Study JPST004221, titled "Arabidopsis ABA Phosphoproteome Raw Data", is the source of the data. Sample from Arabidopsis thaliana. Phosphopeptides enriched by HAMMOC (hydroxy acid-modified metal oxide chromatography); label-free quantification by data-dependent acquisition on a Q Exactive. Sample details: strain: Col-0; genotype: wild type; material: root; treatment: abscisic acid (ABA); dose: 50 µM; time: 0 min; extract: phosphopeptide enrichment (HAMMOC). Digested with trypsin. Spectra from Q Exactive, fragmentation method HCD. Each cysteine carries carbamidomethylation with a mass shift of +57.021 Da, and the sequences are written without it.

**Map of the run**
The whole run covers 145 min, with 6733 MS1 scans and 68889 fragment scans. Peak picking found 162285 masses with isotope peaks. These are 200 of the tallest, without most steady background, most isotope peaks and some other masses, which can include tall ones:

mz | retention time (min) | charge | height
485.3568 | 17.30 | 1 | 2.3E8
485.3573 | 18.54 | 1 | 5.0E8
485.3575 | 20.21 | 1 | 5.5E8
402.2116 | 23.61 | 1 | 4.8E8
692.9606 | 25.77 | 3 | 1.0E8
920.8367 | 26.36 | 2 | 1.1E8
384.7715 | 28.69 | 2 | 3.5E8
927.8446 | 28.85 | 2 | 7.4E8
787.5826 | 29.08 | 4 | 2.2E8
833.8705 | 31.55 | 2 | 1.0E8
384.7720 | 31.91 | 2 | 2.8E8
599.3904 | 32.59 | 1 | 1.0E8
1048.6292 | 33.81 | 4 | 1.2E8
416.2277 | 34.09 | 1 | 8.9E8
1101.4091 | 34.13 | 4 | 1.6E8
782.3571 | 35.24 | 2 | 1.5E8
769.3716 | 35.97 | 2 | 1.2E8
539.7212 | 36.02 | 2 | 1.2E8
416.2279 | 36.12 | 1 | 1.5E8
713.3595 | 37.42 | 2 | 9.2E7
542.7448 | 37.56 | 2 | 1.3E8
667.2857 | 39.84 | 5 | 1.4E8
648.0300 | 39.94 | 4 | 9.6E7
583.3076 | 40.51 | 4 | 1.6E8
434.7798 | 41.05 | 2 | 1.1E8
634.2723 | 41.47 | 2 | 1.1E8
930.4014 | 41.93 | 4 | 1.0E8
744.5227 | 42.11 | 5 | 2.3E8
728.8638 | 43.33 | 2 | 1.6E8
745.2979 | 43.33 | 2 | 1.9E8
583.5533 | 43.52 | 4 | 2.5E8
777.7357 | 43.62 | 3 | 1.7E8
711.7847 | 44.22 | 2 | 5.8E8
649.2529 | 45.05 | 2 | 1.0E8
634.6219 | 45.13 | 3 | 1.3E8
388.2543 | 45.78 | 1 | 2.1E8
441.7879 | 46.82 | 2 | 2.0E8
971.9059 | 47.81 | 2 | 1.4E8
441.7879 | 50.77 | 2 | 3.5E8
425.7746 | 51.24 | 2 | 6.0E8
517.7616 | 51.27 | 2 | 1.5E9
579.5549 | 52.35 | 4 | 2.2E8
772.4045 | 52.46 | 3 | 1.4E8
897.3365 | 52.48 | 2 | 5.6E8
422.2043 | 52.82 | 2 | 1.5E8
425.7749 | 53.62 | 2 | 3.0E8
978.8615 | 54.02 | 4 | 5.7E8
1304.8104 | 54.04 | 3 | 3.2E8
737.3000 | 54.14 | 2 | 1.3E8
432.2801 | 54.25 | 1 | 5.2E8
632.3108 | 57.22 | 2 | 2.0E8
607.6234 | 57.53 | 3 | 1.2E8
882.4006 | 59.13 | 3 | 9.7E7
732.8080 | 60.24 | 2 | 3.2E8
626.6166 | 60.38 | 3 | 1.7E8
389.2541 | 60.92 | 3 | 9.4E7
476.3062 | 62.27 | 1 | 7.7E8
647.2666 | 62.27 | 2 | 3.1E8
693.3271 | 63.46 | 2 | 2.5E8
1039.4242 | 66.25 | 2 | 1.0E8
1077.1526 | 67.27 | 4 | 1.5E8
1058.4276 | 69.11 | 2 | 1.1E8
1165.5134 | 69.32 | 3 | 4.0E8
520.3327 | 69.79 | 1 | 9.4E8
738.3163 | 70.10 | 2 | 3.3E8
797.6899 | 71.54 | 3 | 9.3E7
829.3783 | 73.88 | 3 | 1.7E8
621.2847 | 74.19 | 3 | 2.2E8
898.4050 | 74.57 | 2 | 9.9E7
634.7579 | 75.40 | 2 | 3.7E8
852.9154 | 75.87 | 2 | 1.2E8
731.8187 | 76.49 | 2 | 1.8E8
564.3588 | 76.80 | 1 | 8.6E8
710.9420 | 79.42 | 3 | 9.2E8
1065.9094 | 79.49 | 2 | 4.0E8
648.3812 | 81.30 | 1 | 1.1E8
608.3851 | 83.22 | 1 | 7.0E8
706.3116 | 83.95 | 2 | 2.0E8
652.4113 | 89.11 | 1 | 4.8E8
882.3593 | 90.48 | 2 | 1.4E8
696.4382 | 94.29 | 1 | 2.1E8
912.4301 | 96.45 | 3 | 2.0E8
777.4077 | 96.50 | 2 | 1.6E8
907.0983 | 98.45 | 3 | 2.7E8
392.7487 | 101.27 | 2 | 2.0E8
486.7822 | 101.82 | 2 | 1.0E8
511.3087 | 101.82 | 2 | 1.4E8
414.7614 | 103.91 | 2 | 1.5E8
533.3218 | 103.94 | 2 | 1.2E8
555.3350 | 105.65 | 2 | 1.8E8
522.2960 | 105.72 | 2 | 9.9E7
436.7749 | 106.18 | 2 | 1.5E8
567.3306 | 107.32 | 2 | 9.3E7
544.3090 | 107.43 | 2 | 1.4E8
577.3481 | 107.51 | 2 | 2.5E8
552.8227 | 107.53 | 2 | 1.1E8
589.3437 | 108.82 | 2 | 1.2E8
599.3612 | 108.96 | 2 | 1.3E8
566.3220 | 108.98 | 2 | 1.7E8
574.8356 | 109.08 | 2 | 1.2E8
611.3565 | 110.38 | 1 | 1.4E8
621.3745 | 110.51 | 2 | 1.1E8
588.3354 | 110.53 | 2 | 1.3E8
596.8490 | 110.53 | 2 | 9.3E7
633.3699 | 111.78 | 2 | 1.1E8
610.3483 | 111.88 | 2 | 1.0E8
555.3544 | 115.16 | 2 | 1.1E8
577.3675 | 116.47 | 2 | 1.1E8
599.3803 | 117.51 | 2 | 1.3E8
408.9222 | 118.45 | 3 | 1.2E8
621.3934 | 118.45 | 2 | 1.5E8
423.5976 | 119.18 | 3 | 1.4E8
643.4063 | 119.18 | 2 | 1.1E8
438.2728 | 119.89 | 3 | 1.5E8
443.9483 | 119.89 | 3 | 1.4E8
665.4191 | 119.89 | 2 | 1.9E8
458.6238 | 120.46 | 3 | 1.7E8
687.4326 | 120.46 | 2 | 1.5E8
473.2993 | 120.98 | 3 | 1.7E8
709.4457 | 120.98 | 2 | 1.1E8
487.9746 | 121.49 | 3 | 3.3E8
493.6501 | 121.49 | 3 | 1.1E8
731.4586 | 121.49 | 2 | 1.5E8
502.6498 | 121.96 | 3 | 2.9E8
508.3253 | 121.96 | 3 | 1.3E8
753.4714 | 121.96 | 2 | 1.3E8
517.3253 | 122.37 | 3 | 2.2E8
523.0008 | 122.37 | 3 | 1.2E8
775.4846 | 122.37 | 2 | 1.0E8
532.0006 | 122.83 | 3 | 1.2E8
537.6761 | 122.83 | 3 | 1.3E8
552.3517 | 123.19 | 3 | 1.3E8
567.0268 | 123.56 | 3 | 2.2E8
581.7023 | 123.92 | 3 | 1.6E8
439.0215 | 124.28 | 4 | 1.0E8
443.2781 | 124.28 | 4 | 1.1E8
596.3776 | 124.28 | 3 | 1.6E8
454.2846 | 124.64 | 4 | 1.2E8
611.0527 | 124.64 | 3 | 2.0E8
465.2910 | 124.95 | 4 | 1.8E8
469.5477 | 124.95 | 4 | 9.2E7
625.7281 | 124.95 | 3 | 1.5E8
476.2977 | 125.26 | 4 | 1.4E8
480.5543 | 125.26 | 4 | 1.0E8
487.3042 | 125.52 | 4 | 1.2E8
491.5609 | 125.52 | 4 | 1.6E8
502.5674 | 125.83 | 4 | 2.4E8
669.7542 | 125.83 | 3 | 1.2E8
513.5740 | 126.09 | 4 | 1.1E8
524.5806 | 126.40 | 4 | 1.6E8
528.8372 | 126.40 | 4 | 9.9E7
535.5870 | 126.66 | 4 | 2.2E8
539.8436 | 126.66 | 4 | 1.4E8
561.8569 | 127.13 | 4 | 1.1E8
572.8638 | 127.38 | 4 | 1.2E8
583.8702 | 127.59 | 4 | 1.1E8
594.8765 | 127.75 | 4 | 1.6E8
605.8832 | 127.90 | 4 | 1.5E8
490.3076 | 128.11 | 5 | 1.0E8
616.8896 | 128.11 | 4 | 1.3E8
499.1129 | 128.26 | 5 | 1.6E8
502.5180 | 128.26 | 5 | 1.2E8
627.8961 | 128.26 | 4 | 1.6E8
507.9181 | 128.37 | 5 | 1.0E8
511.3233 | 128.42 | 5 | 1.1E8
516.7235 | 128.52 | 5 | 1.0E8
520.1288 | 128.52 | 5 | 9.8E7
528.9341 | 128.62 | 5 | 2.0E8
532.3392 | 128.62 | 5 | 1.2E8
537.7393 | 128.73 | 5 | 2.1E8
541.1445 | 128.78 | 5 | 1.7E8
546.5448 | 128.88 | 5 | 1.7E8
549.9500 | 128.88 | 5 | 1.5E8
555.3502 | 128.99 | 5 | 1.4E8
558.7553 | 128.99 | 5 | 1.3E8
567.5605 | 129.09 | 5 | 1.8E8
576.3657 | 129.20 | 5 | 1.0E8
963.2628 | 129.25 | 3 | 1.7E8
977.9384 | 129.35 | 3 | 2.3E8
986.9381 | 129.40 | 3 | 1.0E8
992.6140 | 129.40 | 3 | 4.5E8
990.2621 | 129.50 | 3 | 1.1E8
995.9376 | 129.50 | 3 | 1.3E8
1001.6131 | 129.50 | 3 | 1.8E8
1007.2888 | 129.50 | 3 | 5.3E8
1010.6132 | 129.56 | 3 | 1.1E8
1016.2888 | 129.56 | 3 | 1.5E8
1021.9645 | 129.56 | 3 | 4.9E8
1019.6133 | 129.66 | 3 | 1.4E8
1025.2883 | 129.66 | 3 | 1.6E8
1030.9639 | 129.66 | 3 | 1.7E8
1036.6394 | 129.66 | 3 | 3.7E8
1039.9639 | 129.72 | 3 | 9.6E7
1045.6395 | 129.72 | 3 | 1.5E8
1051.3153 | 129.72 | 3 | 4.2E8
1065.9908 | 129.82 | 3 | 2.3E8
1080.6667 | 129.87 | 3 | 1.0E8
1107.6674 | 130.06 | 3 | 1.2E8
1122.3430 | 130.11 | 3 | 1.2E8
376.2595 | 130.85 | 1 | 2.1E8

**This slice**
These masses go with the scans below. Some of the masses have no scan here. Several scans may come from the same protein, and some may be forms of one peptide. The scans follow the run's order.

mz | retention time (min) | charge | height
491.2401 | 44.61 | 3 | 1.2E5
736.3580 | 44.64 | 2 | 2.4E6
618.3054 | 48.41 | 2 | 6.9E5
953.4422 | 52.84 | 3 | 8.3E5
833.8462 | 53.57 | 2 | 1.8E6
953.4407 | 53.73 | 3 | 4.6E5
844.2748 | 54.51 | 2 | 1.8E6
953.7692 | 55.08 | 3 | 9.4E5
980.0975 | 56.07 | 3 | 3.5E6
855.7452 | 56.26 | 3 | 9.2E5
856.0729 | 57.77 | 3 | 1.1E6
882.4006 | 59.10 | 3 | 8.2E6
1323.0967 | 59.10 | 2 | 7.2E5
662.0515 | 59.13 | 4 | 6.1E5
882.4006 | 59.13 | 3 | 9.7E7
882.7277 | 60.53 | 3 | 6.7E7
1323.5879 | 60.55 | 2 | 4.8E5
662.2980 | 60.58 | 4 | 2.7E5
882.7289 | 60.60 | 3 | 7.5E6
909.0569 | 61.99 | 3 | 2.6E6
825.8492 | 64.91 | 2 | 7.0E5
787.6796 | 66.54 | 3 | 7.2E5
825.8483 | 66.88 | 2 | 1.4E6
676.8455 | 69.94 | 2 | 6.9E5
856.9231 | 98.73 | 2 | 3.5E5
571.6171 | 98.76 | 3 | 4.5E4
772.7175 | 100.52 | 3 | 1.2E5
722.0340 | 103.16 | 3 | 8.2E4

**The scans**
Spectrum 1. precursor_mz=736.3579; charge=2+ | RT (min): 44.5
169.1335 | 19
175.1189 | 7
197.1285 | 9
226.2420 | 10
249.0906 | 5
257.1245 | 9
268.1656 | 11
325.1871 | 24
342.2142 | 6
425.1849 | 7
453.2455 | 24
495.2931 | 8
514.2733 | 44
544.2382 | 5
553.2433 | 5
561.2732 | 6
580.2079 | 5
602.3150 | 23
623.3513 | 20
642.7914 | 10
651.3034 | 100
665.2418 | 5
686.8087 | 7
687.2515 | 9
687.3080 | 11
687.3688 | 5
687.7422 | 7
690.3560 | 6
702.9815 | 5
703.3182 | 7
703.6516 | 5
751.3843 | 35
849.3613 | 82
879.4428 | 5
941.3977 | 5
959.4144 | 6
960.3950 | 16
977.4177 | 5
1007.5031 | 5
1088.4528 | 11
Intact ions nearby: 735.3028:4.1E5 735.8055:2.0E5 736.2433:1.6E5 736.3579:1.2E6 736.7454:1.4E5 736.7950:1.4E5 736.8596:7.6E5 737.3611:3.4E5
Marked peaks: 169.1335 is PV-CO internal; 175.1189 is y1; 197.1285 is PV internal; 257.1245 is QQ internal; 268.1656 is b3; 325.1871 is PVQ internal; 425.1849 is y7++; 453.2455 is PVQQ internal; 495.2931 is b5; 514.2733 is y4; 544.2382 is y9-H2O++; 553.2433 is y9++; 602.3150 is y11-H3PO4++; 623.3513 is b6; 642.7914 is y11-NH3++; 651.3034 is y11++; 687.3688 is p-H3PO4++; 751.3843 is y7-H3PO4; 849.3613 is y7; 879.4428 is y8-H3PO4; 959.4144 is y8-H2O; 960.3950 is y8-NH3; 977.4177 is y8; 1007.5031 is y9-H3PO4; 1088.4528 is y9-NH3
Best candidate: GLPVQQPGT[+79.9663]PNQR [0.99]

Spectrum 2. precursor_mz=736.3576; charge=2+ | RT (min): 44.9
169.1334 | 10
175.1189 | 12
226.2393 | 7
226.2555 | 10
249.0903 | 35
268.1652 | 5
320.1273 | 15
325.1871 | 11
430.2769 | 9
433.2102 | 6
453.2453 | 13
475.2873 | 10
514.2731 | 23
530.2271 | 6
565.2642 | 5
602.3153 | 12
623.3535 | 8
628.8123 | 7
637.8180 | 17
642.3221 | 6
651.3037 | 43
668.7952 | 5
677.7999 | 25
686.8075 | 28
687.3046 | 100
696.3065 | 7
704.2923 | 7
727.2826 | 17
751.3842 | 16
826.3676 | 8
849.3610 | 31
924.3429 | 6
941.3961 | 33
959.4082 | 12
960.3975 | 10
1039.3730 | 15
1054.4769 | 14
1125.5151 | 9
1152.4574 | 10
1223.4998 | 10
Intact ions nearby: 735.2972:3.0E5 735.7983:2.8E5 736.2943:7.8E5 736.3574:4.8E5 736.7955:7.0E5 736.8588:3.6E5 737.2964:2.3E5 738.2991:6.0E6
Same precursor as scan 1 and at about the same time. Shared peaks include that scan's b3, b6, y1, y4, y7 and y11++.
Marked peaks: 175.1189 is y1; 268.1652 is b3; 325.1871 is PVQ internal; 453.2453 is PVQQ internal; 514.2731 is y4; 602.3153 is y11-H3PO4++; 623.3535 is b6; 651.3037 is y11++; 751.3842 is y7-H3PO4; 849.3610 is y7; 959.4082 is y8-H2O; 960.3975 is y8-NH3
Best candidate: GLPVQQPGT[+79.9663]PNQR [0.85]

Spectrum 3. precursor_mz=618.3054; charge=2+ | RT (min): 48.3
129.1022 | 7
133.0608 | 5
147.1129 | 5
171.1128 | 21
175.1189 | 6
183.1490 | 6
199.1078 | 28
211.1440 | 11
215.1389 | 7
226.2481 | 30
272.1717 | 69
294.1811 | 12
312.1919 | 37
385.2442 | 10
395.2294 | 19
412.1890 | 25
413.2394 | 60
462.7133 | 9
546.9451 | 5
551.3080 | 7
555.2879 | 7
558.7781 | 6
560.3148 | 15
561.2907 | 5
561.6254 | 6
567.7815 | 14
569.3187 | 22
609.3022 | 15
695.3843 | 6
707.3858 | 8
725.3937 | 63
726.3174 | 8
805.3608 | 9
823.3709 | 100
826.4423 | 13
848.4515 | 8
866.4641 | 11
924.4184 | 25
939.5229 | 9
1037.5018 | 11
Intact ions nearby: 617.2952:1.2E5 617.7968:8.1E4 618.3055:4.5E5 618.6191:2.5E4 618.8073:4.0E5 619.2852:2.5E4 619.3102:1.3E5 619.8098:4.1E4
Marked peaks: 171.1128 is a2; 175.1189 is y1; 183.1490 is PL-CO internal; 199.1078 is b2; 211.1440 is PL internal; 215.1389 is LT internal; 272.1717 is y2; 294.1811 is b3-H2O; 312.1919 is b3; 385.2442 is a4; 395.2294 is b4-H2O; 412.1890 is y7++; 413.2394 is b4; 462.7133 is y8++; 558.7781 is y10-H2O++; 567.7815 is y10++; 569.3187 is p-H3PO4++; 609.3022 is p-H2O++; 725.3937 is y7-H3PO4; 726.3174 is y6; 805.3608 is y7-H2O; 823.3709 is y7; 826.4423 is y8-H3PO4; 866.4641 is b9-H3PO4; 924.4184 is y8; 939.5229 is y9-H3PO4; 1037.5018 is y9
Best candidate: TPLTPTVSS[+79.9663]PR [0.90] / TPLTPTVS[+79.9663]SPR [0.05]
Positional isomers that this scan does not fully resolve.

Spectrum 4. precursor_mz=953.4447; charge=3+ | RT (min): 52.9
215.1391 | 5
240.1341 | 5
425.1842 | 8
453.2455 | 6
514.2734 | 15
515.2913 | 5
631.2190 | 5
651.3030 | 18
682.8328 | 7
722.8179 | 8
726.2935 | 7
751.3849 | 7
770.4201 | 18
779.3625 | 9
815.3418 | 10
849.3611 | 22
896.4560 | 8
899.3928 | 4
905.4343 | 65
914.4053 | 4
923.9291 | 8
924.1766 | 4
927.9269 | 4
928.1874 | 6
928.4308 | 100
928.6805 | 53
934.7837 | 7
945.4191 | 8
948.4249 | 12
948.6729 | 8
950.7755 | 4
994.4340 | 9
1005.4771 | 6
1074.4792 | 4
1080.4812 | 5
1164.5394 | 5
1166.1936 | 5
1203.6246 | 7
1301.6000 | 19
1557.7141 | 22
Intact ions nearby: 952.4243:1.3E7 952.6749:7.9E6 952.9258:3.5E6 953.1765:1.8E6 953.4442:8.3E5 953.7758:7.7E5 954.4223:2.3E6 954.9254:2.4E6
Against scan 1, this peptide measures about 1386.61 Da heavier. The peaks in common include scan 1's y4, y7, y7++ and y11++.
Marked peaks: 425.1842 is y7++; 453.2455 is PVQQ internal; 514.2734 is y4; 515.2913 is b5; 651.3030 is y11++; 722.8179 is b14++; 751.3849 is y7-H3PO4; 779.3625 is b15++; 849.3611 is y7; 1005.4771 is b19++; 1203.6246 is y11-H3PO4; 1301.6000 is y11; 1557.7141 is b15
Best candidate: GRVTTPSEEDSNNGLPVQQPGT[+79.9663]PNQR [0.60]

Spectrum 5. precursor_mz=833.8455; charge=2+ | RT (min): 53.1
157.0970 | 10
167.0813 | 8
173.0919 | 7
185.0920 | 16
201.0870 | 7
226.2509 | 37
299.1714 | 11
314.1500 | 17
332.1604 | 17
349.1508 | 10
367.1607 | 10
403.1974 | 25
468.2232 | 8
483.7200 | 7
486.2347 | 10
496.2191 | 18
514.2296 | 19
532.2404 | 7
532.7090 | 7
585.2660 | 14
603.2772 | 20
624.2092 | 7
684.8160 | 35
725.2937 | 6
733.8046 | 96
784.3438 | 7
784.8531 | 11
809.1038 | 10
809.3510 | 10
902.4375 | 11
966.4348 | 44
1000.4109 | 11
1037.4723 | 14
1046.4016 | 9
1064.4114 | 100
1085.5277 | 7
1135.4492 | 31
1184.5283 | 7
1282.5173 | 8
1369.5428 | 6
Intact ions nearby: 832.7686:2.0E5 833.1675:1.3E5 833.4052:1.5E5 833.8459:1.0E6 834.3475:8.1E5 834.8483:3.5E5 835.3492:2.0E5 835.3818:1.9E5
Marked peaks: 157.0970 is PS-CO internal; 167.0813 is PS-H2O internal; 173.0919 is a2; 185.0920 is PS internal; 201.0870 is b2; 314.1500 is PSF-H2O internal; 332.1604 is PSF internal; 367.1607 is b4-H2O; 403.1974 is APSF internal; 483.7200 is y8-H3PO4++; 514.2296 is b5-H2O; 532.2404 is b5; 532.7090 is y8++; 585.2660 is b6-H2O; 603.2772 is b6; 624.2092 is y4; 684.8160 is y12-H3PO4++; 725.2937 is y12-NH3++; 733.8046 is y12++; 784.8531 is p-H3PO4++; 966.4348 is y8-H3PO4; 1000.4109 is y8-CH4SO; 1037.4723 is y9-H3PO4; 1046.4016 is y8-H2O; 1064.4114 is y8; 1135.4492 is y9; 1282.5173 is y10; 1369.5428 is y11
Best candidate: EAPSFAPTNQYM[+15.9949]S[+79.9663]K [0.90]

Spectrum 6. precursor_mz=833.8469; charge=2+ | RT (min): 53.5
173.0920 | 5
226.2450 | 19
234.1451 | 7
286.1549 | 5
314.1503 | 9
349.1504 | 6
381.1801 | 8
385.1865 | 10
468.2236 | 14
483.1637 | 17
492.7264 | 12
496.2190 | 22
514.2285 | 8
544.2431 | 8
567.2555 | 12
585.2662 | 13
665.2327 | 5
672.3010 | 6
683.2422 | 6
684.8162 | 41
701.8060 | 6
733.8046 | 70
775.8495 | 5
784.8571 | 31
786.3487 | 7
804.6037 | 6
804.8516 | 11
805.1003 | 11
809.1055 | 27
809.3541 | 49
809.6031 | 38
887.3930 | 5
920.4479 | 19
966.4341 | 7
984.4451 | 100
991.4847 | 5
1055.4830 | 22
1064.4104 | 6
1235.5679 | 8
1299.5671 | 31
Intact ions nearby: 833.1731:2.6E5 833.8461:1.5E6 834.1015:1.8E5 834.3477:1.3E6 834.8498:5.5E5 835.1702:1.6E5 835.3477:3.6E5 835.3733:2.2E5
Marked peaks: 173.0920 is a2; 234.1451 is y2; 381.1801 is y3; 483.1637 is APS[+79.9663]F internal; 492.7264 is y8++; 514.2285 is b5-H3PO4; 544.2431 is y4; 585.2662 is b6-H3PO4; 665.2327 is b6-H2O; 672.3010 is y5; 683.2422 is b6; 684.8162 is y12-H3PO4++; 701.8060 is y12-CH4SO++; 733.8046 is y12++; 784.8571 is p-H3PO4++; 786.3487 is y6; 887.3930 is y7; 920.4479 is y8-CH4SO; 966.4341 is y8-H2O; 984.4451 is y8; 991.4847 is y9-CH4SO; 1055.4830 is y9
Best candidate: EAPS[+79.9663]FAPTNQYM[+15.9949]SK [0.99]

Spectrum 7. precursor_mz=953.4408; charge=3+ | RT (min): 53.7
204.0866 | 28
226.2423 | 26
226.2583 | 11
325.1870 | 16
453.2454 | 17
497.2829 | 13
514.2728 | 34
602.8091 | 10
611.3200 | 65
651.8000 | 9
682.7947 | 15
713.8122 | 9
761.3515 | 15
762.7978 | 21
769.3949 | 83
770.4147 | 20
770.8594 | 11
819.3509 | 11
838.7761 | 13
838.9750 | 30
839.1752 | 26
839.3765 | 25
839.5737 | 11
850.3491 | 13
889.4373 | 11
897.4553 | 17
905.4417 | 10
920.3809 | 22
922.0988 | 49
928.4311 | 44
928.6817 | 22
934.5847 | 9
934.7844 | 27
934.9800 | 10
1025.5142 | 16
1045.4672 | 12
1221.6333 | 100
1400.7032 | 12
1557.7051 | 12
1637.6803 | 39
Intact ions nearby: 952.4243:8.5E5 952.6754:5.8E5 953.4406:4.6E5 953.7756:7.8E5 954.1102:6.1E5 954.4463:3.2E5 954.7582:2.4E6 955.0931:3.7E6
Marked peaks: 325.1870 is PVQ internal; 453.2454 is PVQQ internal; 497.2829 is b5-H3PO4; 514.2728 is y4; 602.8091 is y11-NH3++; 611.3200 is y11++; 713.8122 is b14-H3PO4++; 762.7978 is b14++; 769.3949 is y7; 819.3509 is b15++; 897.4553 is y8; 1025.5142 is y9; 1045.4672 is b19++; 1221.6333 is y11; 1637.6803 is b15
Best candidate: GRVTT[+79.9663]PSEEDSNNGLPVQQPGTPNQR [0.50] / GRVT[+79.9663]TPSEEDSNNGLPVQQPGTPNQR [0.15] / GRVTTPS[+79.9663]EEDSNNGLPVQQPGTPNQR [0.15] / GRVTTPSEEDS[+79.9663]NNGLPVQQPGTPNQR [0.10]
Positional isomers that this scan does not fully resolve.

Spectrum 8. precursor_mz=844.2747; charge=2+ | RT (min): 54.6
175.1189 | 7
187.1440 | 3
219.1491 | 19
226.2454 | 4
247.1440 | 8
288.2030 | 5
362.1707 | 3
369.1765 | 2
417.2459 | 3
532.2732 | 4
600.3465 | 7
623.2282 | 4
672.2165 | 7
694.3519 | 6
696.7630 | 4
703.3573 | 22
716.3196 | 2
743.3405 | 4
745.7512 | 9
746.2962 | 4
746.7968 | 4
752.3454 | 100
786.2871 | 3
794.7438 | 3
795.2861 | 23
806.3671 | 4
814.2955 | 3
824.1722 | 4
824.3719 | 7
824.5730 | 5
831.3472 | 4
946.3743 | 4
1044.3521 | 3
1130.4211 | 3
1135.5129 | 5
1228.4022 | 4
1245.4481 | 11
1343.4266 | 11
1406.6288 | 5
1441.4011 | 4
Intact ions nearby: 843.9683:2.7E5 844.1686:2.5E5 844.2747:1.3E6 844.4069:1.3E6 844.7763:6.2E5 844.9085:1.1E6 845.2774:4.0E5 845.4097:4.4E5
Marked peaks: 175.1189 is y1; 219.1491 is a2; 247.1440 is b2; 288.2030 is y2; 362.1707 is b3; 417.2459 is y3; 532.2732 is y4; 672.2165 is y11-H3PO4++; 716.3196 is y6-H3PO4; 745.7512 is y12-H3PO4++; 794.7438 is y12++; 795.2861 is p-H3PO4++; 814.2955 is y6; 831.3472 is y7-H3PO4; 946.3743 is y8-H3PO4; 1044.3521 is y8; 1228.4022 is y10-H3PO4; 1343.4266 is y11-H3PO4; 1441.4011 is y11
Best candidate: VFDS[+79.9663]DDDS[+79.9663]DDEIR [0.99]

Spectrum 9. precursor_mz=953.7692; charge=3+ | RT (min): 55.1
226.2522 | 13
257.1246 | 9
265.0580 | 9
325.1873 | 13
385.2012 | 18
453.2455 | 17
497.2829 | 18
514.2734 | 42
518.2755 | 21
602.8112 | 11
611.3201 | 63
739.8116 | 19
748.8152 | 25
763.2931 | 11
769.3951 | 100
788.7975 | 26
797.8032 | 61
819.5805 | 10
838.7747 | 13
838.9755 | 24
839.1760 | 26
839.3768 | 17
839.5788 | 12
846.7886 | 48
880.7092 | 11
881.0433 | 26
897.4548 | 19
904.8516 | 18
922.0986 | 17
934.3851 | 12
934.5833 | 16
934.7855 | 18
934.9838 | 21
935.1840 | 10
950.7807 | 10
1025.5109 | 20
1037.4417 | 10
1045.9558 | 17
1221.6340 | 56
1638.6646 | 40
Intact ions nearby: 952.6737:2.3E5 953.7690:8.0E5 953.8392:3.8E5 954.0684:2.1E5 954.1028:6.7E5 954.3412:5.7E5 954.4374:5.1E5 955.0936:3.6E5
Marked peaks: 257.1246 is QQ internal; 325.1873 is PVQ internal; 385.2012 is y7++; 453.2455 is PVQQ internal; 497.2829 is b5-H3PO4; 514.2734 is y4; 602.8112 is y11-NH3++; 611.3201 is y11++; 763.2931 is b14++; 769.3951 is y7; 897.4548 is y8; 1025.5109 is y9; 1045.9558 is b19++; 1221.6340 is y11; 1638.6646 is b15
Best candidate: GRVTT[+79.9663]PSEEDSNN[+0.9840]GLPVQQPGTPNQR [0.75] / GRVTT[+79.9663]PSEEDSN[+0.9840]NGLPVQQPGTPNQR [0.15]

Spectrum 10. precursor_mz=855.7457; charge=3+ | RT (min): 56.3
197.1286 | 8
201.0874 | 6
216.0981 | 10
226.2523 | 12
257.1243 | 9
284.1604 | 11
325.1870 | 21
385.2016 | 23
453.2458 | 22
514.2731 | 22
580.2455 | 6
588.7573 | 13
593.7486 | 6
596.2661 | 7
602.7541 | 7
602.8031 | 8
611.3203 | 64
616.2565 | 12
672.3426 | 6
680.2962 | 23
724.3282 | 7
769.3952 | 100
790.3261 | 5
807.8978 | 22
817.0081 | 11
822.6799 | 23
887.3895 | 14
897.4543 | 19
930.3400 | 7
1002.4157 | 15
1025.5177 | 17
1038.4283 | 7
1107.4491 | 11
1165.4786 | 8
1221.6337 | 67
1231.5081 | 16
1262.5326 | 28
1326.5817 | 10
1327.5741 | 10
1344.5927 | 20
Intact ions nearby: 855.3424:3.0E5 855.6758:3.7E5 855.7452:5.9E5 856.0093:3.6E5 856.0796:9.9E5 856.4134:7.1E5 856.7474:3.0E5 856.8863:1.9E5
Marked peaks: 197.1286 is PV internal; 257.1243 is QQ internal; 284.1604 is b3-H2O; 325.1870 is PVQ internal; 385.2016 is y7++; 453.2458 is PVQQ internal; 514.2731 is y4; 602.8031 is y11-NH3++; 611.3203 is y11++; 672.3426 is y6; 769.3952 is y7; 897.4543 is y8; 1025.5177 is y9; 1221.6337 is y11; 1231.5081 is b12; 1326.5817 is b13-H2O; 1327.5741 is b13-NH3; 1344.5927 is b13
Best candidate: VTTPSEEDSNNGLPVQQPGTPNQR [0.90]

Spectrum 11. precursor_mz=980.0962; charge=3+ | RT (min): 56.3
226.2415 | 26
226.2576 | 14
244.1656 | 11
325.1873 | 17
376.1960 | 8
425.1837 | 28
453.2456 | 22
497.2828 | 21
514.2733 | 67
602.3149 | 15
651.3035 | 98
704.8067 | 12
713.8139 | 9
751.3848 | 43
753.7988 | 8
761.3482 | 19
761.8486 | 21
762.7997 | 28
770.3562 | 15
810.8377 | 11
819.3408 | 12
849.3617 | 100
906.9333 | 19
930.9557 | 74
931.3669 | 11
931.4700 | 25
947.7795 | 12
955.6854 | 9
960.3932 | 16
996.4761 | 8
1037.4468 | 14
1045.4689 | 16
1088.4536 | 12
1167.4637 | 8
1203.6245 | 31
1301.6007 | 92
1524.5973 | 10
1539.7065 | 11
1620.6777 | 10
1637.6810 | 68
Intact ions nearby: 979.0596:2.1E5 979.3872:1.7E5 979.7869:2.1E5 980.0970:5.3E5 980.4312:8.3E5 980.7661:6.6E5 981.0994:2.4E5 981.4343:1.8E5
Marked peaks: 325.1873 is PVQ internal; 376.1960 is y7-H3PO4++; 425.1837 is y7++; 453.2456 is PVQQ internal; 497.2828 is b5-H3PO4; 514.2733 is y4; 602.3149 is y11-H3PO4++; 651.3035 is y11++; 713.8139 is b14-H3PO4++; 751.3848 is y7-H3PO4; 753.7988 is b14-H2O++; 762.7997 is b14++; 770.3562 is b15-H3PO4++; 810.8377 is b15-NH3++; 819.3408 is b15++; 849.3617 is y7; 960.3932 is y8-NH3; 996.4761 is b19-H3PO4++; 1045.4689 is b19++; 1088.4536 is y9-NH3; 1203.6245 is y11-H3PO4; 1301.6007 is y11; 1524.5973 is b14; 1539.7065 is b15-H3PO4; 1637.6810 is b15
Best candidate: GRVTT[+79.9663]PSEEDSNNGLPVQQPGT[+79.9663]PNQR [0.35] / GRVT[+79.9663]TPSEEDSNNGLPVQQPGT[+79.9663]PNQR [0.10] / GRVTTPS[+79.9663]EEDSNNGLPVQQPGT[+79.9663]PNQR [0.10]
Positional isomers that this scan does not fully resolve.

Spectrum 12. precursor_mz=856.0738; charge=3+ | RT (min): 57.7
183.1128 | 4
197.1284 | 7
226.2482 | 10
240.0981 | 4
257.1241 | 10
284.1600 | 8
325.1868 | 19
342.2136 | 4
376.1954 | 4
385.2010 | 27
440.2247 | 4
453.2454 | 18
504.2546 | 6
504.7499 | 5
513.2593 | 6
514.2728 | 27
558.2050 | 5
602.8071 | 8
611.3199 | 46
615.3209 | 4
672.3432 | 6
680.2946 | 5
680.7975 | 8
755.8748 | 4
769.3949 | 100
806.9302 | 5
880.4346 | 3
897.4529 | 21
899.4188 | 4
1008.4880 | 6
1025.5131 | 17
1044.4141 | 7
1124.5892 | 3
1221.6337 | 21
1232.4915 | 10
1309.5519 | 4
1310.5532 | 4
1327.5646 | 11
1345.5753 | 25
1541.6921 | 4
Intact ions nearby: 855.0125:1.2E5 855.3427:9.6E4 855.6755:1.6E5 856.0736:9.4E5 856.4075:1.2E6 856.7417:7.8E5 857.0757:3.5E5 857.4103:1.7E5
Relative to scan 10, this peptide measures about 0.98 Da heavier. The peaks in common include that scan's y4, y6, y7, y7++, y8, y9, y11 and y11++. Moved by the same mass: that scan's b12 to 1232.4915, b13 to 1345.5753.
Marked peaks: 183.1128 is b2-H2O; 197.1284 is PV internal; 257.1241 is QQ internal; 284.1600 is b3-H2O; 325.1868 is PVQ internal; 376.1954 is y7-H2O++; 385.2010 is y7++; 440.2247 is y8-H2O++; 453.2454 is PVQQ internal; 504.2546 is y9-H2O++; 504.7499 is y9-NH3++; 513.2593 is y9++; 514.2728 is y4; 558.2050 is PSEED internal; 602.8071 is y11-NH3++; 611.3199 is y11++; 615.3209 is y5; 672.3432 is y6; 769.3949 is y7; 880.4346 is y8-NH3; 897.4529 is y8; 1008.4880 is y9-NH3; 1025.5131 is y9; 1124.5892 is y10; 1221.6337 is y11; 1232.4915 is b12; 1327.5646 is b13-H2O; 1345.5753 is b13; 1541.6921 is b15
Best candidate: VTTPSEEDSNN[+0.9840]GLPVQQPGTPNQR [0.65] / VTTPSEEDSN[+0.9840]NGLPVQQPGTPNQR [0.15]
Positional isomers that this scan does not fully resolve.

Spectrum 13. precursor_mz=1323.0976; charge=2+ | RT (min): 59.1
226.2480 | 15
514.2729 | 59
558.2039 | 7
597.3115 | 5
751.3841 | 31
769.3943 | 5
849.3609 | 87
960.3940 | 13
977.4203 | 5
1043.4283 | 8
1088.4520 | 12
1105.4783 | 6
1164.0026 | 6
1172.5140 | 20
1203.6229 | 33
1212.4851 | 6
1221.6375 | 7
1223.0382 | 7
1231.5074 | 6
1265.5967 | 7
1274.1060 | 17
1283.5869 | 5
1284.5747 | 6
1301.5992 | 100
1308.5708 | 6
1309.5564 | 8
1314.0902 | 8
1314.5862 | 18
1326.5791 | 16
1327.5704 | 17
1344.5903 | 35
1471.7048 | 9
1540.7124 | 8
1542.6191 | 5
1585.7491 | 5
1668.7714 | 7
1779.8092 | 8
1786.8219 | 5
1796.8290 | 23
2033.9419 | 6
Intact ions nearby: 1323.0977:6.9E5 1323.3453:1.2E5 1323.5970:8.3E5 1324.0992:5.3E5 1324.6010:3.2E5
Against scan 10, this peptide measures about 79.97 Da heavier. The peaks in common include scan 10's b12, b13 and y4. Shifted by that mass: scan 10's y7 to 849.3609, y8 to 977.4203, y9 to 1105.4783, y11 to 1301.5992.
Marked peaks: 514.2729 is y4; 558.2039 is PSEED internal; 597.3115 is y5-H3PO4; 751.3841 is y7-H3PO4; 849.3609 is y7; 960.3940 is y8-NH3; 977.4203 is y8; 1088.4520 is y9-NH3; 1105.4783 is y9; 1164.0026 is y21-NH3++; 1172.5140 is y21++; 1203.6229 is y11-H3PO4; 1223.0382 is y22++; 1231.5074 is b12; 1274.1060 is p-H3PO4++; 1283.5869 is y11-H2O; 1284.5747 is y11-NH3; 1301.5992 is y11; 1314.0902 is p-H2O++; 1314.5862 is p-NH3++; 1326.5791 is b13-H2O; 1327.5704 is b13-NH3; 1344.5903 is b13; 1471.7048 is y13; 1540.7124 is b15; 1585.7491 is y14; 1668.7714 is b16; 1779.8092 is b17-NH3; 1786.8219 is y16; 1796.8290 is b17; 2033.9419 is b20-H3PO4
Best candidate: VTTPSEEDSNNGLPVQQPGT[+79.9663]PNQR [0.99]

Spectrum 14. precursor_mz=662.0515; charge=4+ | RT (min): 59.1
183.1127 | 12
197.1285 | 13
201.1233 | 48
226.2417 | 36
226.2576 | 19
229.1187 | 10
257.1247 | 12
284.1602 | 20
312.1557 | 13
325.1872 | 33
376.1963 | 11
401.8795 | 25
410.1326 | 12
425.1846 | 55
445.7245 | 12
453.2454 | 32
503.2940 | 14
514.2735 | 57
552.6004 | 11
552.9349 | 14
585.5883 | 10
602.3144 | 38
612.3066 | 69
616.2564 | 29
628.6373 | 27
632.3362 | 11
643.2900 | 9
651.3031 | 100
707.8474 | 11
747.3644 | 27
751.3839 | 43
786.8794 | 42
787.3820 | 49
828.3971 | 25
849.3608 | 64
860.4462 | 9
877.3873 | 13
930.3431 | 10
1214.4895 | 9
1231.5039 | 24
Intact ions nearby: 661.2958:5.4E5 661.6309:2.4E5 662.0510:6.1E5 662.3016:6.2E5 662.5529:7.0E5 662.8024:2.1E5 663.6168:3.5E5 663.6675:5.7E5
The same neutral mass as scan 13, at another charge and at about the same time. Recurring here: scan 13's b12, y4 and y7.
Marked peaks: 183.1127 is b2-H2O; 197.1285 is PV internal; 201.1233 is b2; 257.1247 is QQ internal; 284.1602 is b3-H2O; 325.1872 is PVQ internal; 376.1963 is y7-H3PO4++; 425.1846 is y7++; 453.2454 is PVQQ internal; 514.2735 is y4; 602.3144 is y11-H3PO4++; 651.3031 is y11++; 707.8474 is y12++; 751.3839 is y7-H3PO4; 849.3608 is y7; 1214.4895 is b12-NH3; 1231.5039 is b12
Best candidate: VTTPSEEDSNNGLPVQQPGT[+79.9663]PNQR [0.60]

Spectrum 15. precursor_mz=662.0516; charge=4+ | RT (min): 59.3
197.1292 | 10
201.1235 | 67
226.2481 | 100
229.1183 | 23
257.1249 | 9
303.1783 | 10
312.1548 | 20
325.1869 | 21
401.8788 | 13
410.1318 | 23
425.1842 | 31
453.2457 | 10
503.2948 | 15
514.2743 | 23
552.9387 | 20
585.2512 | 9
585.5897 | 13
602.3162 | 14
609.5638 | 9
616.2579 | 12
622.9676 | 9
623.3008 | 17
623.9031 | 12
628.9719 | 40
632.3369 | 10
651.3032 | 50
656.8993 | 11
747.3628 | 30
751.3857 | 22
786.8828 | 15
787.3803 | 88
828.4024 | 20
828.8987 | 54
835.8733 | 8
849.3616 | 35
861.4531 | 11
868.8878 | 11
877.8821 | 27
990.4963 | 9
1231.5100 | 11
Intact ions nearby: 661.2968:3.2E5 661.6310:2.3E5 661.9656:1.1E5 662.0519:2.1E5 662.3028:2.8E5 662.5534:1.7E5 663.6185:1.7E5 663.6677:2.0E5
The same neutral mass as scan 13, at another charge and at about the same time. Recurring here: that scan's b12, y4 and y7.
Marked peaks: 201.1235 is b2; 303.1783 is y2; 325.1869 is PVQ internal; 425.1842 is y7++; 453.2457 is PVQQ internal; 514.2743 is y4; 602.3162 is y11-H3PO4++; 651.3032 is y11++; 751.3857 is y7-H3PO4; 849.3616 is y7; 1231.5100 is b12
Best candidate: VTTPSEEDSNNGLPVQQPGT[+79.9663]PNQR [0.90]

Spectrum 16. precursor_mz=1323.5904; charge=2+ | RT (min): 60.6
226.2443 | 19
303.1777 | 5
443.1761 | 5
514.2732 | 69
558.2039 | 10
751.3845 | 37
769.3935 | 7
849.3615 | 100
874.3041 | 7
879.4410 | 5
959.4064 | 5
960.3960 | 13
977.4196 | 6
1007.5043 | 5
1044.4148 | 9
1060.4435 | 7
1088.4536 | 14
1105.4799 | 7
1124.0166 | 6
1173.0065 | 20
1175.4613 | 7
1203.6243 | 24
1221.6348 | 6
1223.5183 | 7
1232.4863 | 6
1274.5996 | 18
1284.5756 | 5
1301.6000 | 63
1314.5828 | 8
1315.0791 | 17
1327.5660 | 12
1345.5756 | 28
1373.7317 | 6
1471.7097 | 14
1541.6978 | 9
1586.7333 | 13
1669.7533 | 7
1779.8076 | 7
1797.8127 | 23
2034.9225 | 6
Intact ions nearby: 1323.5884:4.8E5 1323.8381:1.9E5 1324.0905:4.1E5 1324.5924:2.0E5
Relative to scan 13, this peptide measures about 0.99 Da heavier. Shared peaks include scan 13's y4, y7, y8, y9, y11 and y13. Shifted by that mass: that scan's b12 to 1232.4863, b13 to 1345.5756, b15 to 1541.6978, b16 to 1669.7533, b17 to 1797.8127.
Marked peaks: 303.1777 is y2; 443.1761 is PSEE internal; 514.2732 is y4; 558.2039 is PSEED internal; 751.3845 is y7-H3PO4; 849.3615 is y7; 879.4410 is y8-H3PO4; 959.4064 is y8-H2O; 960.3960 is y8-NH3; 977.4196 is y8; 1007.5043 is y9-H3PO4; 1060.4435 is b10; 1088.4536 is y9-NH3; 1105.4799 is y9; 1124.0166 is y21-H3PO4++; 1173.0065 is y21++; 1175.4613 is b11; 1203.6243 is y11-H3PO4; 1232.4863 is b12; 1274.5996 is p-H3PO4++; 1284.5756 is y11-NH3; 1301.6000 is y11; 1314.5828 is p-H2O++; 1315.0791 is p-NH3++; 1327.5660 is b13-H2O; 1345.5756 is b13; 1373.7317 is y13-H3PO4; 1471.7097 is y13; 1541.6978 is b15; 1586.7333 is y14; 1669.7533 is b16; 1779.8076 is b17-H2O; 1797.8127 is b17; 2034.9225 is b20-H3PO4
Best candidate: VTTPSEEDSNN[+0.9840]GLPVQQPGT[+79.9663]PNQR [0.90]

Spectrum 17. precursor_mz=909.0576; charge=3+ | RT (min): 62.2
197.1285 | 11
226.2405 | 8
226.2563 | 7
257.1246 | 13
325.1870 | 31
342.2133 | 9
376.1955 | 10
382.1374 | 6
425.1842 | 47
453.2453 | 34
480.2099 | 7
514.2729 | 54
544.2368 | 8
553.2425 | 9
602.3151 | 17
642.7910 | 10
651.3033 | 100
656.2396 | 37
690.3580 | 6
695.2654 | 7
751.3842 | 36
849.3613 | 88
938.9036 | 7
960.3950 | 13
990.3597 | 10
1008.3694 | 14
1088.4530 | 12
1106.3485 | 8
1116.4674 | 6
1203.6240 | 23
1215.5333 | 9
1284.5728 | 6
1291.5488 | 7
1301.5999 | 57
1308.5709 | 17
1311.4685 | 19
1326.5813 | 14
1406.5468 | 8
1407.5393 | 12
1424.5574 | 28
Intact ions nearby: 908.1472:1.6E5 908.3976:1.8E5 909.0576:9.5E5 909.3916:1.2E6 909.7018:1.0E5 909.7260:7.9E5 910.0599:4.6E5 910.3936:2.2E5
Relative to scan 13, this peptide measures about 79.97 Da heavier. Shared peaks include that scan's y4, y7 and y11. Shifted by that mass: scan 13's b12 to 1311.4685, b13 to 1424.5574.
Marked peaks: 197.1285 is PV internal; 257.1246 is QQ internal; 325.1870 is PVQ internal; 376.1955 is y7-H3PO4++; 382.1374 is b3; 425.1842 is y7++; 453.2453 is PVQQ internal; 480.2099 is y8-H2O++; 514.2729 is y4; 544.2368 is y9-H2O++; 553.2425 is y9++; 602.3151 is y11-H3PO4++; 642.7910 is y11-NH3++; 651.3033 is y11++; 695.2654 is b6; 751.3842 is y7-H3PO4; 849.3613 is y7; 960.3950 is y8-NH3; 1088.4530 is y9-NH3; 1203.6240 is y11-H3PO4; 1284.5728 is y11-NH3; 1301.5999 is y11; 1311.4685 is b12; 1326.5813 is b13-H3PO4; 1406.5468 is b13-H2O; 1407.5393 is b13-NH3; 1424.5574 is b13
Best candidate: VTT[+79.9663]PSEEDSNNGLPVQQPGT[+79.9663]PNQR [0.60] / VT[+79.9663]TPSEEDSNNGLPVQQPGT[+79.9663]PNQR [0.20] / VTTPS[+79.9663]EEDSNNGLPVQQPGT[+79.9663]PNQR [0.05]
Positional isomers that this scan does not fully resolve.

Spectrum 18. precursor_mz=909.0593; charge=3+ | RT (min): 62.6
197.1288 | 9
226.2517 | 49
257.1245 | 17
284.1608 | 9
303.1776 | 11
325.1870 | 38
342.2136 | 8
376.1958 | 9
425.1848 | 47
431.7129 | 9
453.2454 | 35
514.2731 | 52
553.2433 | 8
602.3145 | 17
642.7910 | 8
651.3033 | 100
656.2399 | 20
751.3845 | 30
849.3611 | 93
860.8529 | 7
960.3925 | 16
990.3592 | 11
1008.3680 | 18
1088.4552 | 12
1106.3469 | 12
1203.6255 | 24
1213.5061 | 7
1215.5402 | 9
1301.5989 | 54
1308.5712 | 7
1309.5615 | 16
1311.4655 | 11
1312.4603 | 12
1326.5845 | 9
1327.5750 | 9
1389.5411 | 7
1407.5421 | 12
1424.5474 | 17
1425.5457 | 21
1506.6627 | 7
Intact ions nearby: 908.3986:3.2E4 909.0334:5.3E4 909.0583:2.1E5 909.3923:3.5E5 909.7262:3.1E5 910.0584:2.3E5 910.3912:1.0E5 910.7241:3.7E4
Marked peaks: 197.1288 is PV internal; 257.1245 is QQ internal; 284.1608 is b3-H3PO4; 303.1776 is y2; 325.1870 is PVQ internal; 376.1958 is y7-H3PO4++; 425.1848 is y7++; 453.2454 is PVQQ internal; 514.2731 is y4; 553.2433 is y9++; 602.3145 is y11-H3PO4++; 642.7910 is y11-NH3++; 651.3033 is y11++; 751.3845 is y7-H3PO4; 849.3611 is y7; 960.3925 is y8-NH3; 1088.4552 is y9-NH3; 1203.6255 is y11-H3PO4; 1213.5061 is b12-H3PO4; 1301.5989 is y11; 1311.4655 is b12; 1312.4603 is b12 isotope; 1326.5845 is b13-H3PO4; 1407.5421 is b13-NH3; 1424.5474 is b13; 1425.5457 is b13 isotope
Best candidate: VTT[+79.9663]PSEEDSNNGLPVQQPGT[+79.9663]PNQR [0.35] / VTTPS[+79.9663]EEDSNNGLPVQQPGT[+79.9663]PNQR [0.25] / VTTPSEEDS[+79.9663]NNGLPVQQPGT[+79.9663]PNQR [0.20] / VT[+79.9663]TPSEEDSNNGLPVQQPGT[+79.9663]PNQR [0.10]
Positional isomers that this scan does not fully resolve.

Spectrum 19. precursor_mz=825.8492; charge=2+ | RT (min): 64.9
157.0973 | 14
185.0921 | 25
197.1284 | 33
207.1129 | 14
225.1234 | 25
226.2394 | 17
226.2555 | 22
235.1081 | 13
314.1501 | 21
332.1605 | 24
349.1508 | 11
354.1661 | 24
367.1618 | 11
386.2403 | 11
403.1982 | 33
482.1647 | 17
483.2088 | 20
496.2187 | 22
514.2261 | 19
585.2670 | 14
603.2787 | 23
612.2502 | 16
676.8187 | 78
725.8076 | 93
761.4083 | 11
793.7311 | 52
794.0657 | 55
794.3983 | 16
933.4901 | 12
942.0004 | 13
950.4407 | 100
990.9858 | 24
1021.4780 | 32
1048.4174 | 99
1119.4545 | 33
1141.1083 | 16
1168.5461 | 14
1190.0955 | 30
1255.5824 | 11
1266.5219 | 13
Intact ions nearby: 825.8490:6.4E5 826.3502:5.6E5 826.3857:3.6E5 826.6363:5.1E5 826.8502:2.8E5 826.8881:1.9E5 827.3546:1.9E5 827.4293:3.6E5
Compared with scan 5, this peptide measures about 15.99 Da lighter. Shared peaks include scan 5's b6. Shifted by that mass, divided by the ion's charge: that scan's y8 to 1048.4174, y9 to 1119.4545, y10 to 1266.5219, y12++ to 725.8076.
Marked peaks: 157.0973 is PS-CO internal; 185.0921 is PS internal; 207.1129 is SF-CO internal; 235.1081 is SF internal; 314.1501 is PSF-H2O internal; 332.1605 is PSF internal; 367.1618 is b4-H2O; 403.1982 is APSF internal; 514.2261 is b5-H2O; 585.2670 is b6-H2O; 603.2787 is b6; 676.8187 is y12-H3PO4++; 725.8076 is y12++; 950.4407 is y8-H3PO4; 1021.4780 is y9-H3PO4; 1048.4174 is y8; 1119.4545 is y9; 1168.5461 is y10-H3PO4; 1255.5824 is y11-H3PO4; 1266.5219 is y10
Best candidate: EAPSFAPTNQYMS[+79.9663]K [0.90]

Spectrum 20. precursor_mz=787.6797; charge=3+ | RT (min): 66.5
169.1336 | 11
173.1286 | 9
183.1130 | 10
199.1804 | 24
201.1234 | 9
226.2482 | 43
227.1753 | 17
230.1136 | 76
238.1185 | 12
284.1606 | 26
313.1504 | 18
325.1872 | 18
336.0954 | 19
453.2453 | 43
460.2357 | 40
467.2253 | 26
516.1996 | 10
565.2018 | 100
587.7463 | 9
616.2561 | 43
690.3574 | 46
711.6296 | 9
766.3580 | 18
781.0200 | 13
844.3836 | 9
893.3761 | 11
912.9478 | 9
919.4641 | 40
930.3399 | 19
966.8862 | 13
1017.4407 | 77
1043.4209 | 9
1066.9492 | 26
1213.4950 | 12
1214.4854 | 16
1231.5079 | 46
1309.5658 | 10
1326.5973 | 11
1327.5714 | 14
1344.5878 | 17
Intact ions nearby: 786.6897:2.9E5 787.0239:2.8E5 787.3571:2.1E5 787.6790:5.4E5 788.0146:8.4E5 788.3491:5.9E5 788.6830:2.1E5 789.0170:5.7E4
Relative to scan 15, this peptide measures about 284.16 Da lighter. The peaks in common include that scan's b2 and b12. Moved by the same mass: scan 15's y4 to 230.1136 (y2 here), y7 to 565.2018 (y5 here).
Marked peaks: 173.1286 is a2; 183.1130 is b2-H2O; 201.1234 is b2; 230.1136 is y2; 284.1606 is b3-H2O; 313.1504 is y3-H3PO4; 325.1872 is PVQ internal; 336.0954 is PGT[+79.9663] internal; 453.2453 is PVQQ internal; 467.2253 is y5-H3PO4; 565.2018 is y5; 919.4641 is y9-H3PO4; 1017.4407 is y9; 1043.4209 is b10-NH3; 1213.4950 is b12-H2O; 1214.4854 is b12-NH3; 1231.5079 is b12; 1327.5714 is b13-NH3; 1344.5878 is b13
Best candidate: VTTPSEEDSNNGLPVQQPGT[+79.9663]PN [0.90]

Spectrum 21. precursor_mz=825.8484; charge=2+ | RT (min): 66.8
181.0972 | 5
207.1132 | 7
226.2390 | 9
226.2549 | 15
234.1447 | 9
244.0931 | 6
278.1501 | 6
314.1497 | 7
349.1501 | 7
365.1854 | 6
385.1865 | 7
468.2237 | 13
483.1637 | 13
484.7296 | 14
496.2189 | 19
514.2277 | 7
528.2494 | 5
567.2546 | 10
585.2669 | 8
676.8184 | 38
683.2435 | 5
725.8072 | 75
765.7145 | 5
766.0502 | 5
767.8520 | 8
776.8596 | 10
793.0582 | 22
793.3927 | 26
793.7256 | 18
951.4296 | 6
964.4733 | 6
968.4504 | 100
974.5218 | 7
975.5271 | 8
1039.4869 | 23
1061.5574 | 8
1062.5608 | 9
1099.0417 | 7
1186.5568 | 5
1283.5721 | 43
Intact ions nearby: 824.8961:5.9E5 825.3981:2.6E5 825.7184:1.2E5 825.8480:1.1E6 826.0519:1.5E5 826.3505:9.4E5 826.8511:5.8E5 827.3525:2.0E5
Relative to scan 6, this peptide measures about 16.00 Da lighter. The peaks in common include scan 6's b6 and y2. Moved by the same mass, divided by the ion's charge: scan 6's y3 to 365.1854, y4 to 528.2494, y8 to 968.4504, y8++ to 484.7296, y9 to 1039.4869.
Marked peaks: 234.1447 is y2; 365.1854 is y3; 483.1637 is APS[+79.9663]F internal; 484.7296 is y8++; 514.2277 is b5-H3PO4; 528.2494 is y4; 585.2669 is b6-H3PO4; 676.8184 is y12-H3PO4++; 683.2435 is b6; 725.8072 is y12++; 776.8596 is p-H3PO4++; 951.4296 is y8-NH3; 968.4504 is y8; 1039.4869 is y9; 1186.5568 is y10
Best candidate: EAPS[+79.9663]FAPTNQYMSK [0.99]

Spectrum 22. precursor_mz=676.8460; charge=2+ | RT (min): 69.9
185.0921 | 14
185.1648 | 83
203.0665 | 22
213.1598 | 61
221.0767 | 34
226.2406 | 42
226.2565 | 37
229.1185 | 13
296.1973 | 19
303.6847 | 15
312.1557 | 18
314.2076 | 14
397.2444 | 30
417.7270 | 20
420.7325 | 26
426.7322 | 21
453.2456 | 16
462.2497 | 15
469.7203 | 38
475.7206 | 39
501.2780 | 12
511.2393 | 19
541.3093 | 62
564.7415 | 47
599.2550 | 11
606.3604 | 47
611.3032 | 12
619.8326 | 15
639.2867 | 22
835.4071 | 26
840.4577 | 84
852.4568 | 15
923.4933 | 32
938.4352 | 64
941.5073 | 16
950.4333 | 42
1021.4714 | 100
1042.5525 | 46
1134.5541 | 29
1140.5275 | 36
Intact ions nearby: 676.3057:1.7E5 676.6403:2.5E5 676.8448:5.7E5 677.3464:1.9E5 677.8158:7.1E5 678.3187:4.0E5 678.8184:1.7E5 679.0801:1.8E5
Marked peaks: 185.1648 is a2; 213.1598 is b2; 296.1973 is b3-H2O; 314.2076 is b3; 397.2444 is b4-H2O; 420.7325 is y8-H3PO4++; 469.7203 is y8++; 501.2780 is y5-H3PO4; 511.2393 is y9-H2O++; 599.2550 is y5; 840.4577 is y8-H3PO4; 938.4352 is y8; 941.5073 is y9-H3PO4; 1021.4714 is y9-H2O; 1042.5525 is y10-H3PO4; 1140.5275 is y10
Best candidate: VITTPELGVS[+79.9663]TR [0.60] / VITTPELGVST[+79.9663]R [0.30]
Positional isomers that this scan does not fully resolve.

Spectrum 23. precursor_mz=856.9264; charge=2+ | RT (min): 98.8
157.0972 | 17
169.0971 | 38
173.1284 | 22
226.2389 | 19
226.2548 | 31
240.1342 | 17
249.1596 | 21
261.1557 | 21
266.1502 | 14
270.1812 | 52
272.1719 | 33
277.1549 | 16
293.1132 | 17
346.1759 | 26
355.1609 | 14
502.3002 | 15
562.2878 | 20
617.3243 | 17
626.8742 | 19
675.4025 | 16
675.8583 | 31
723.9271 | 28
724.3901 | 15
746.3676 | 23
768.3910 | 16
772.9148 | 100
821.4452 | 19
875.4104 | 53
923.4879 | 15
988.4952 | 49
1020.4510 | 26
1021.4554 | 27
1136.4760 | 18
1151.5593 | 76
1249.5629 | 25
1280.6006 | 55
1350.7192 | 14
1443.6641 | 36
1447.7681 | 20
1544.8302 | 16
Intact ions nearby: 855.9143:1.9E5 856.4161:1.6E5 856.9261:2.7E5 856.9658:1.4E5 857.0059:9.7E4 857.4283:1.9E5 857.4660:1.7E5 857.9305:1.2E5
Marked peaks: 157.0972 is b2; 261.1557 is y2; 270.1812 is b3; 502.3002 is y4; 562.2878 is b5; 617.3243 is y5; 746.3676 is y6; 875.4104 is y7; 988.4952 is y8; 1151.5593 is y9; 1280.6006 is y10; 1443.6641 is y11
Best candidate: GVLYEYLEEDLQNK [0.99]

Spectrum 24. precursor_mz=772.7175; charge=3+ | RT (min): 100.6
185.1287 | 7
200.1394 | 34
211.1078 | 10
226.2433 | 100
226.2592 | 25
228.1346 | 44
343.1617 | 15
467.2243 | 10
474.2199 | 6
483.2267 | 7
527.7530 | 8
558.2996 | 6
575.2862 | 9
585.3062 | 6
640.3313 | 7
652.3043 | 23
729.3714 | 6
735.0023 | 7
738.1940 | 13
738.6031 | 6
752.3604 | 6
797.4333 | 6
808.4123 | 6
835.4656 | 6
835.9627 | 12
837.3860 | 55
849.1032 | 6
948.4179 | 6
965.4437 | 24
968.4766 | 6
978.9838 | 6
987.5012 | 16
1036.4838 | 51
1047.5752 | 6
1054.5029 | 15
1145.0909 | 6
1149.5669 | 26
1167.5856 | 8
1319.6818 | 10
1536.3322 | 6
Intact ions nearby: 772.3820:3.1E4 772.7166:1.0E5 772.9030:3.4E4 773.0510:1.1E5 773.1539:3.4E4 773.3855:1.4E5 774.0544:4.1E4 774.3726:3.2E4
Marked peaks: 185.1287 is LA internal; 200.1394 is a2; 211.1078 is b2-NH3; 228.1346 is b2; 343.1617 is b3; 467.2243 is y3; 474.2199 is y8-H2O++; 483.2267 is y8++; 575.2862 is y10++; 640.3313 is b6; 652.3043 is y5; 837.3860 is y7; 948.4179 is y8-NH3; 965.4437 is y8; 978.9838 is y18-NH3++; 987.5012 is y18++; 1036.4838 is y9; 1054.5029 is b10; 1149.5669 is y10; 1167.5856 is b11; 1319.6818 is y12
Best candidate: NLDPSLGWNGILAQGQGQYER [0.99]

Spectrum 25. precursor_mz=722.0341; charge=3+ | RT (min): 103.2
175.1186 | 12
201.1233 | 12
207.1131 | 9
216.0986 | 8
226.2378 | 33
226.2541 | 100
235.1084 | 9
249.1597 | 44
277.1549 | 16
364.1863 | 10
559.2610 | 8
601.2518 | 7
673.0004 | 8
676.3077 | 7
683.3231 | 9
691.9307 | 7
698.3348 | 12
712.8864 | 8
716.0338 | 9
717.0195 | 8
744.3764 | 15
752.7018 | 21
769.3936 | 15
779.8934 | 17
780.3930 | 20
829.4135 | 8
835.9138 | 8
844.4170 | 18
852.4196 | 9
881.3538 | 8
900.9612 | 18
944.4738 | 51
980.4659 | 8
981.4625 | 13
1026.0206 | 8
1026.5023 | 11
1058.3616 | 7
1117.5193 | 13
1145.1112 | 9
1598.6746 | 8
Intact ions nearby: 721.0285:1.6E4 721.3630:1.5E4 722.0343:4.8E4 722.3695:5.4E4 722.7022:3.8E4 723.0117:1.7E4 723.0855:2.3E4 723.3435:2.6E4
Marked peaks: 175.1186 is y1; 201.1233 is SL internal; 207.1131 is FS-CO internal; 216.0986 is AGS internal; 235.1084 is FS internal; 249.1597 is a2; 277.1549 is b2; 364.1863 is b3; 559.2610 is y9++; 716.0338 is p-H2O+++; 744.3764 is y13++; 779.8934 is y14++; 780.3930 is y14++ isotope; 835.9138 is y15-NH3++; 844.4170 is y15++; 900.9612 is y16++; 944.4738 is y17++; 980.4659 is y8; 1117.5193 is y9
Best candidate: LYSLEAGSIIHSLCFSPNR [0.99]

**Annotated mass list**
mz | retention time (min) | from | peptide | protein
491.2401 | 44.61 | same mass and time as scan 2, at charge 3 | GLPVQQPGT[+79.9663]PNQR | PCR8
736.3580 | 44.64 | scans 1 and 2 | GLPVQQPGT[+79.9663]PNQR | PCR8
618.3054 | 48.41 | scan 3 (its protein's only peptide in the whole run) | TPLTPTVSS[+79.9663]PR (site uncertain) | hypothetical protein (A0A654ET63) (rests on one peptide)
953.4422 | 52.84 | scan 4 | GRVTTPSEEDSNNGLPVQQPGT[+79.9663]PNQR (uncertain) | PCR8, if the peptide is right
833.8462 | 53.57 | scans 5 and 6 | EAPS[+79.9663]FAPTNQYM[+15.9949]SK | PCR8
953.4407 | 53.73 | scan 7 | GRVTT[+79.9663]PSEEDSNNGLPVQQPGTPNQR (site uncertain) | PCR8
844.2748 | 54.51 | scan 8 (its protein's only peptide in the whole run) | VFDS[+79.9663]DDDS[+79.9663]DDEIR | hypothetical protein (A0A7G2EI07) (rests on one peptide)
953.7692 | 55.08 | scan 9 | GRVTT[+79.9663]PSEEDSNN[+0.9840]GLPVQQPGTPNQR (uncertain) | PCR8
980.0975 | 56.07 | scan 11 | GRVTT[+79.9663]PSEEDSNNGLPVQQPGT[+79.9663]PNQR (only a guess) | PCR8, if the peptide is right
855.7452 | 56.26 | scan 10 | VTTPSEEDSNNGLPVQQPGTPNQR | PCR8
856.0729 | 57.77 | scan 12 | VTTPSEEDSNN[+0.9840]GLPVQQPGTPNQR (uncertain) | PCR8, if the peptide is right
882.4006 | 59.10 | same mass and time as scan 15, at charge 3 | VTTPSEEDSNNGLPVQQPGT[+79.9663]PNQR | PCR8
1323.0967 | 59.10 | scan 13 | VTTPSEEDSNNGLPVQQPGT[+79.9663]PNQR | PCR8
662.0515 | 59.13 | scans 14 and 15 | VTTPSEEDSNNGLPVQQPGT[+79.9663]PNQR | PCR8
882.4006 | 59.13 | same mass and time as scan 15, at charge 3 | VTTPSEEDSNNGLPVQQPGT[+79.9663]PNQR | PCR8
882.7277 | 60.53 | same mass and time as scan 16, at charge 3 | VTTPSEEDSNN[+0.9840]GLPVQQPGT[+79.9663]PNQR | PCR8
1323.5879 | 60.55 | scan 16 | VTTPSEEDSNN[+0.9840]GLPVQQPGT[+79.9663]PNQR | PCR8
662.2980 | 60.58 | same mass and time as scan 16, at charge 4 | VTTPSEEDSNN[+0.9840]GLPVQQPGT[+79.9663]PNQR | PCR8
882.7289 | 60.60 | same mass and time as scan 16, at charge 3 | VTTPSEEDSNN[+0.9840]GLPVQQPGT[+79.9663]PNQR | PCR8
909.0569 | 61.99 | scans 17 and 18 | VTT[+79.9663]PSEEDSNNGLPVQQPGT[+79.9663]PNQR (site uncertain) | PCR8
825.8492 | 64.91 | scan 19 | EAPSFAPTNQYMS[+79.9663]K | PCR8
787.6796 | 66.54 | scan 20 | VTTPSEEDSNNGLPVQQPGT[+79.9663]PN | PCR8
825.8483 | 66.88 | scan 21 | EAPS[+79.9663]FAPTNQYMSK | PCR8
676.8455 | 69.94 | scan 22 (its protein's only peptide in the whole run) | VITTPELGVS[+79.9663]TR (site uncertain) | At1g80870 (rests on one peptide)
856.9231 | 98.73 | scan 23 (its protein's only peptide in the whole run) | GVLYEYLEEDLQNK | GSTU10 (rests on one peptide)
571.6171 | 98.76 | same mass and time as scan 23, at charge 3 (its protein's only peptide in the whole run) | GVLYEYLEEDLQNK | GSTU10 (rests on one peptide)
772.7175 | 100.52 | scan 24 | NLDPSLGWNGILAQGQGQYER | PCR8
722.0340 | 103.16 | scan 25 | LYSLEAGSIIHSLCFSPNR | RACK1B (or a close relative)

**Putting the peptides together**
- Scans 1, 2, 5, 6, 7, 9, 10, 13, 15, 16, 17, 18, 19, 20, 21 and 24: 6 peptides of Protein PLANT CADMIUM RESISTANCE 8 (PCR8, Q9M815). These scans cover residues 2-27 and 156-190 of its 190 residues. Scans 4, 11, 12 and 14 may belong here too.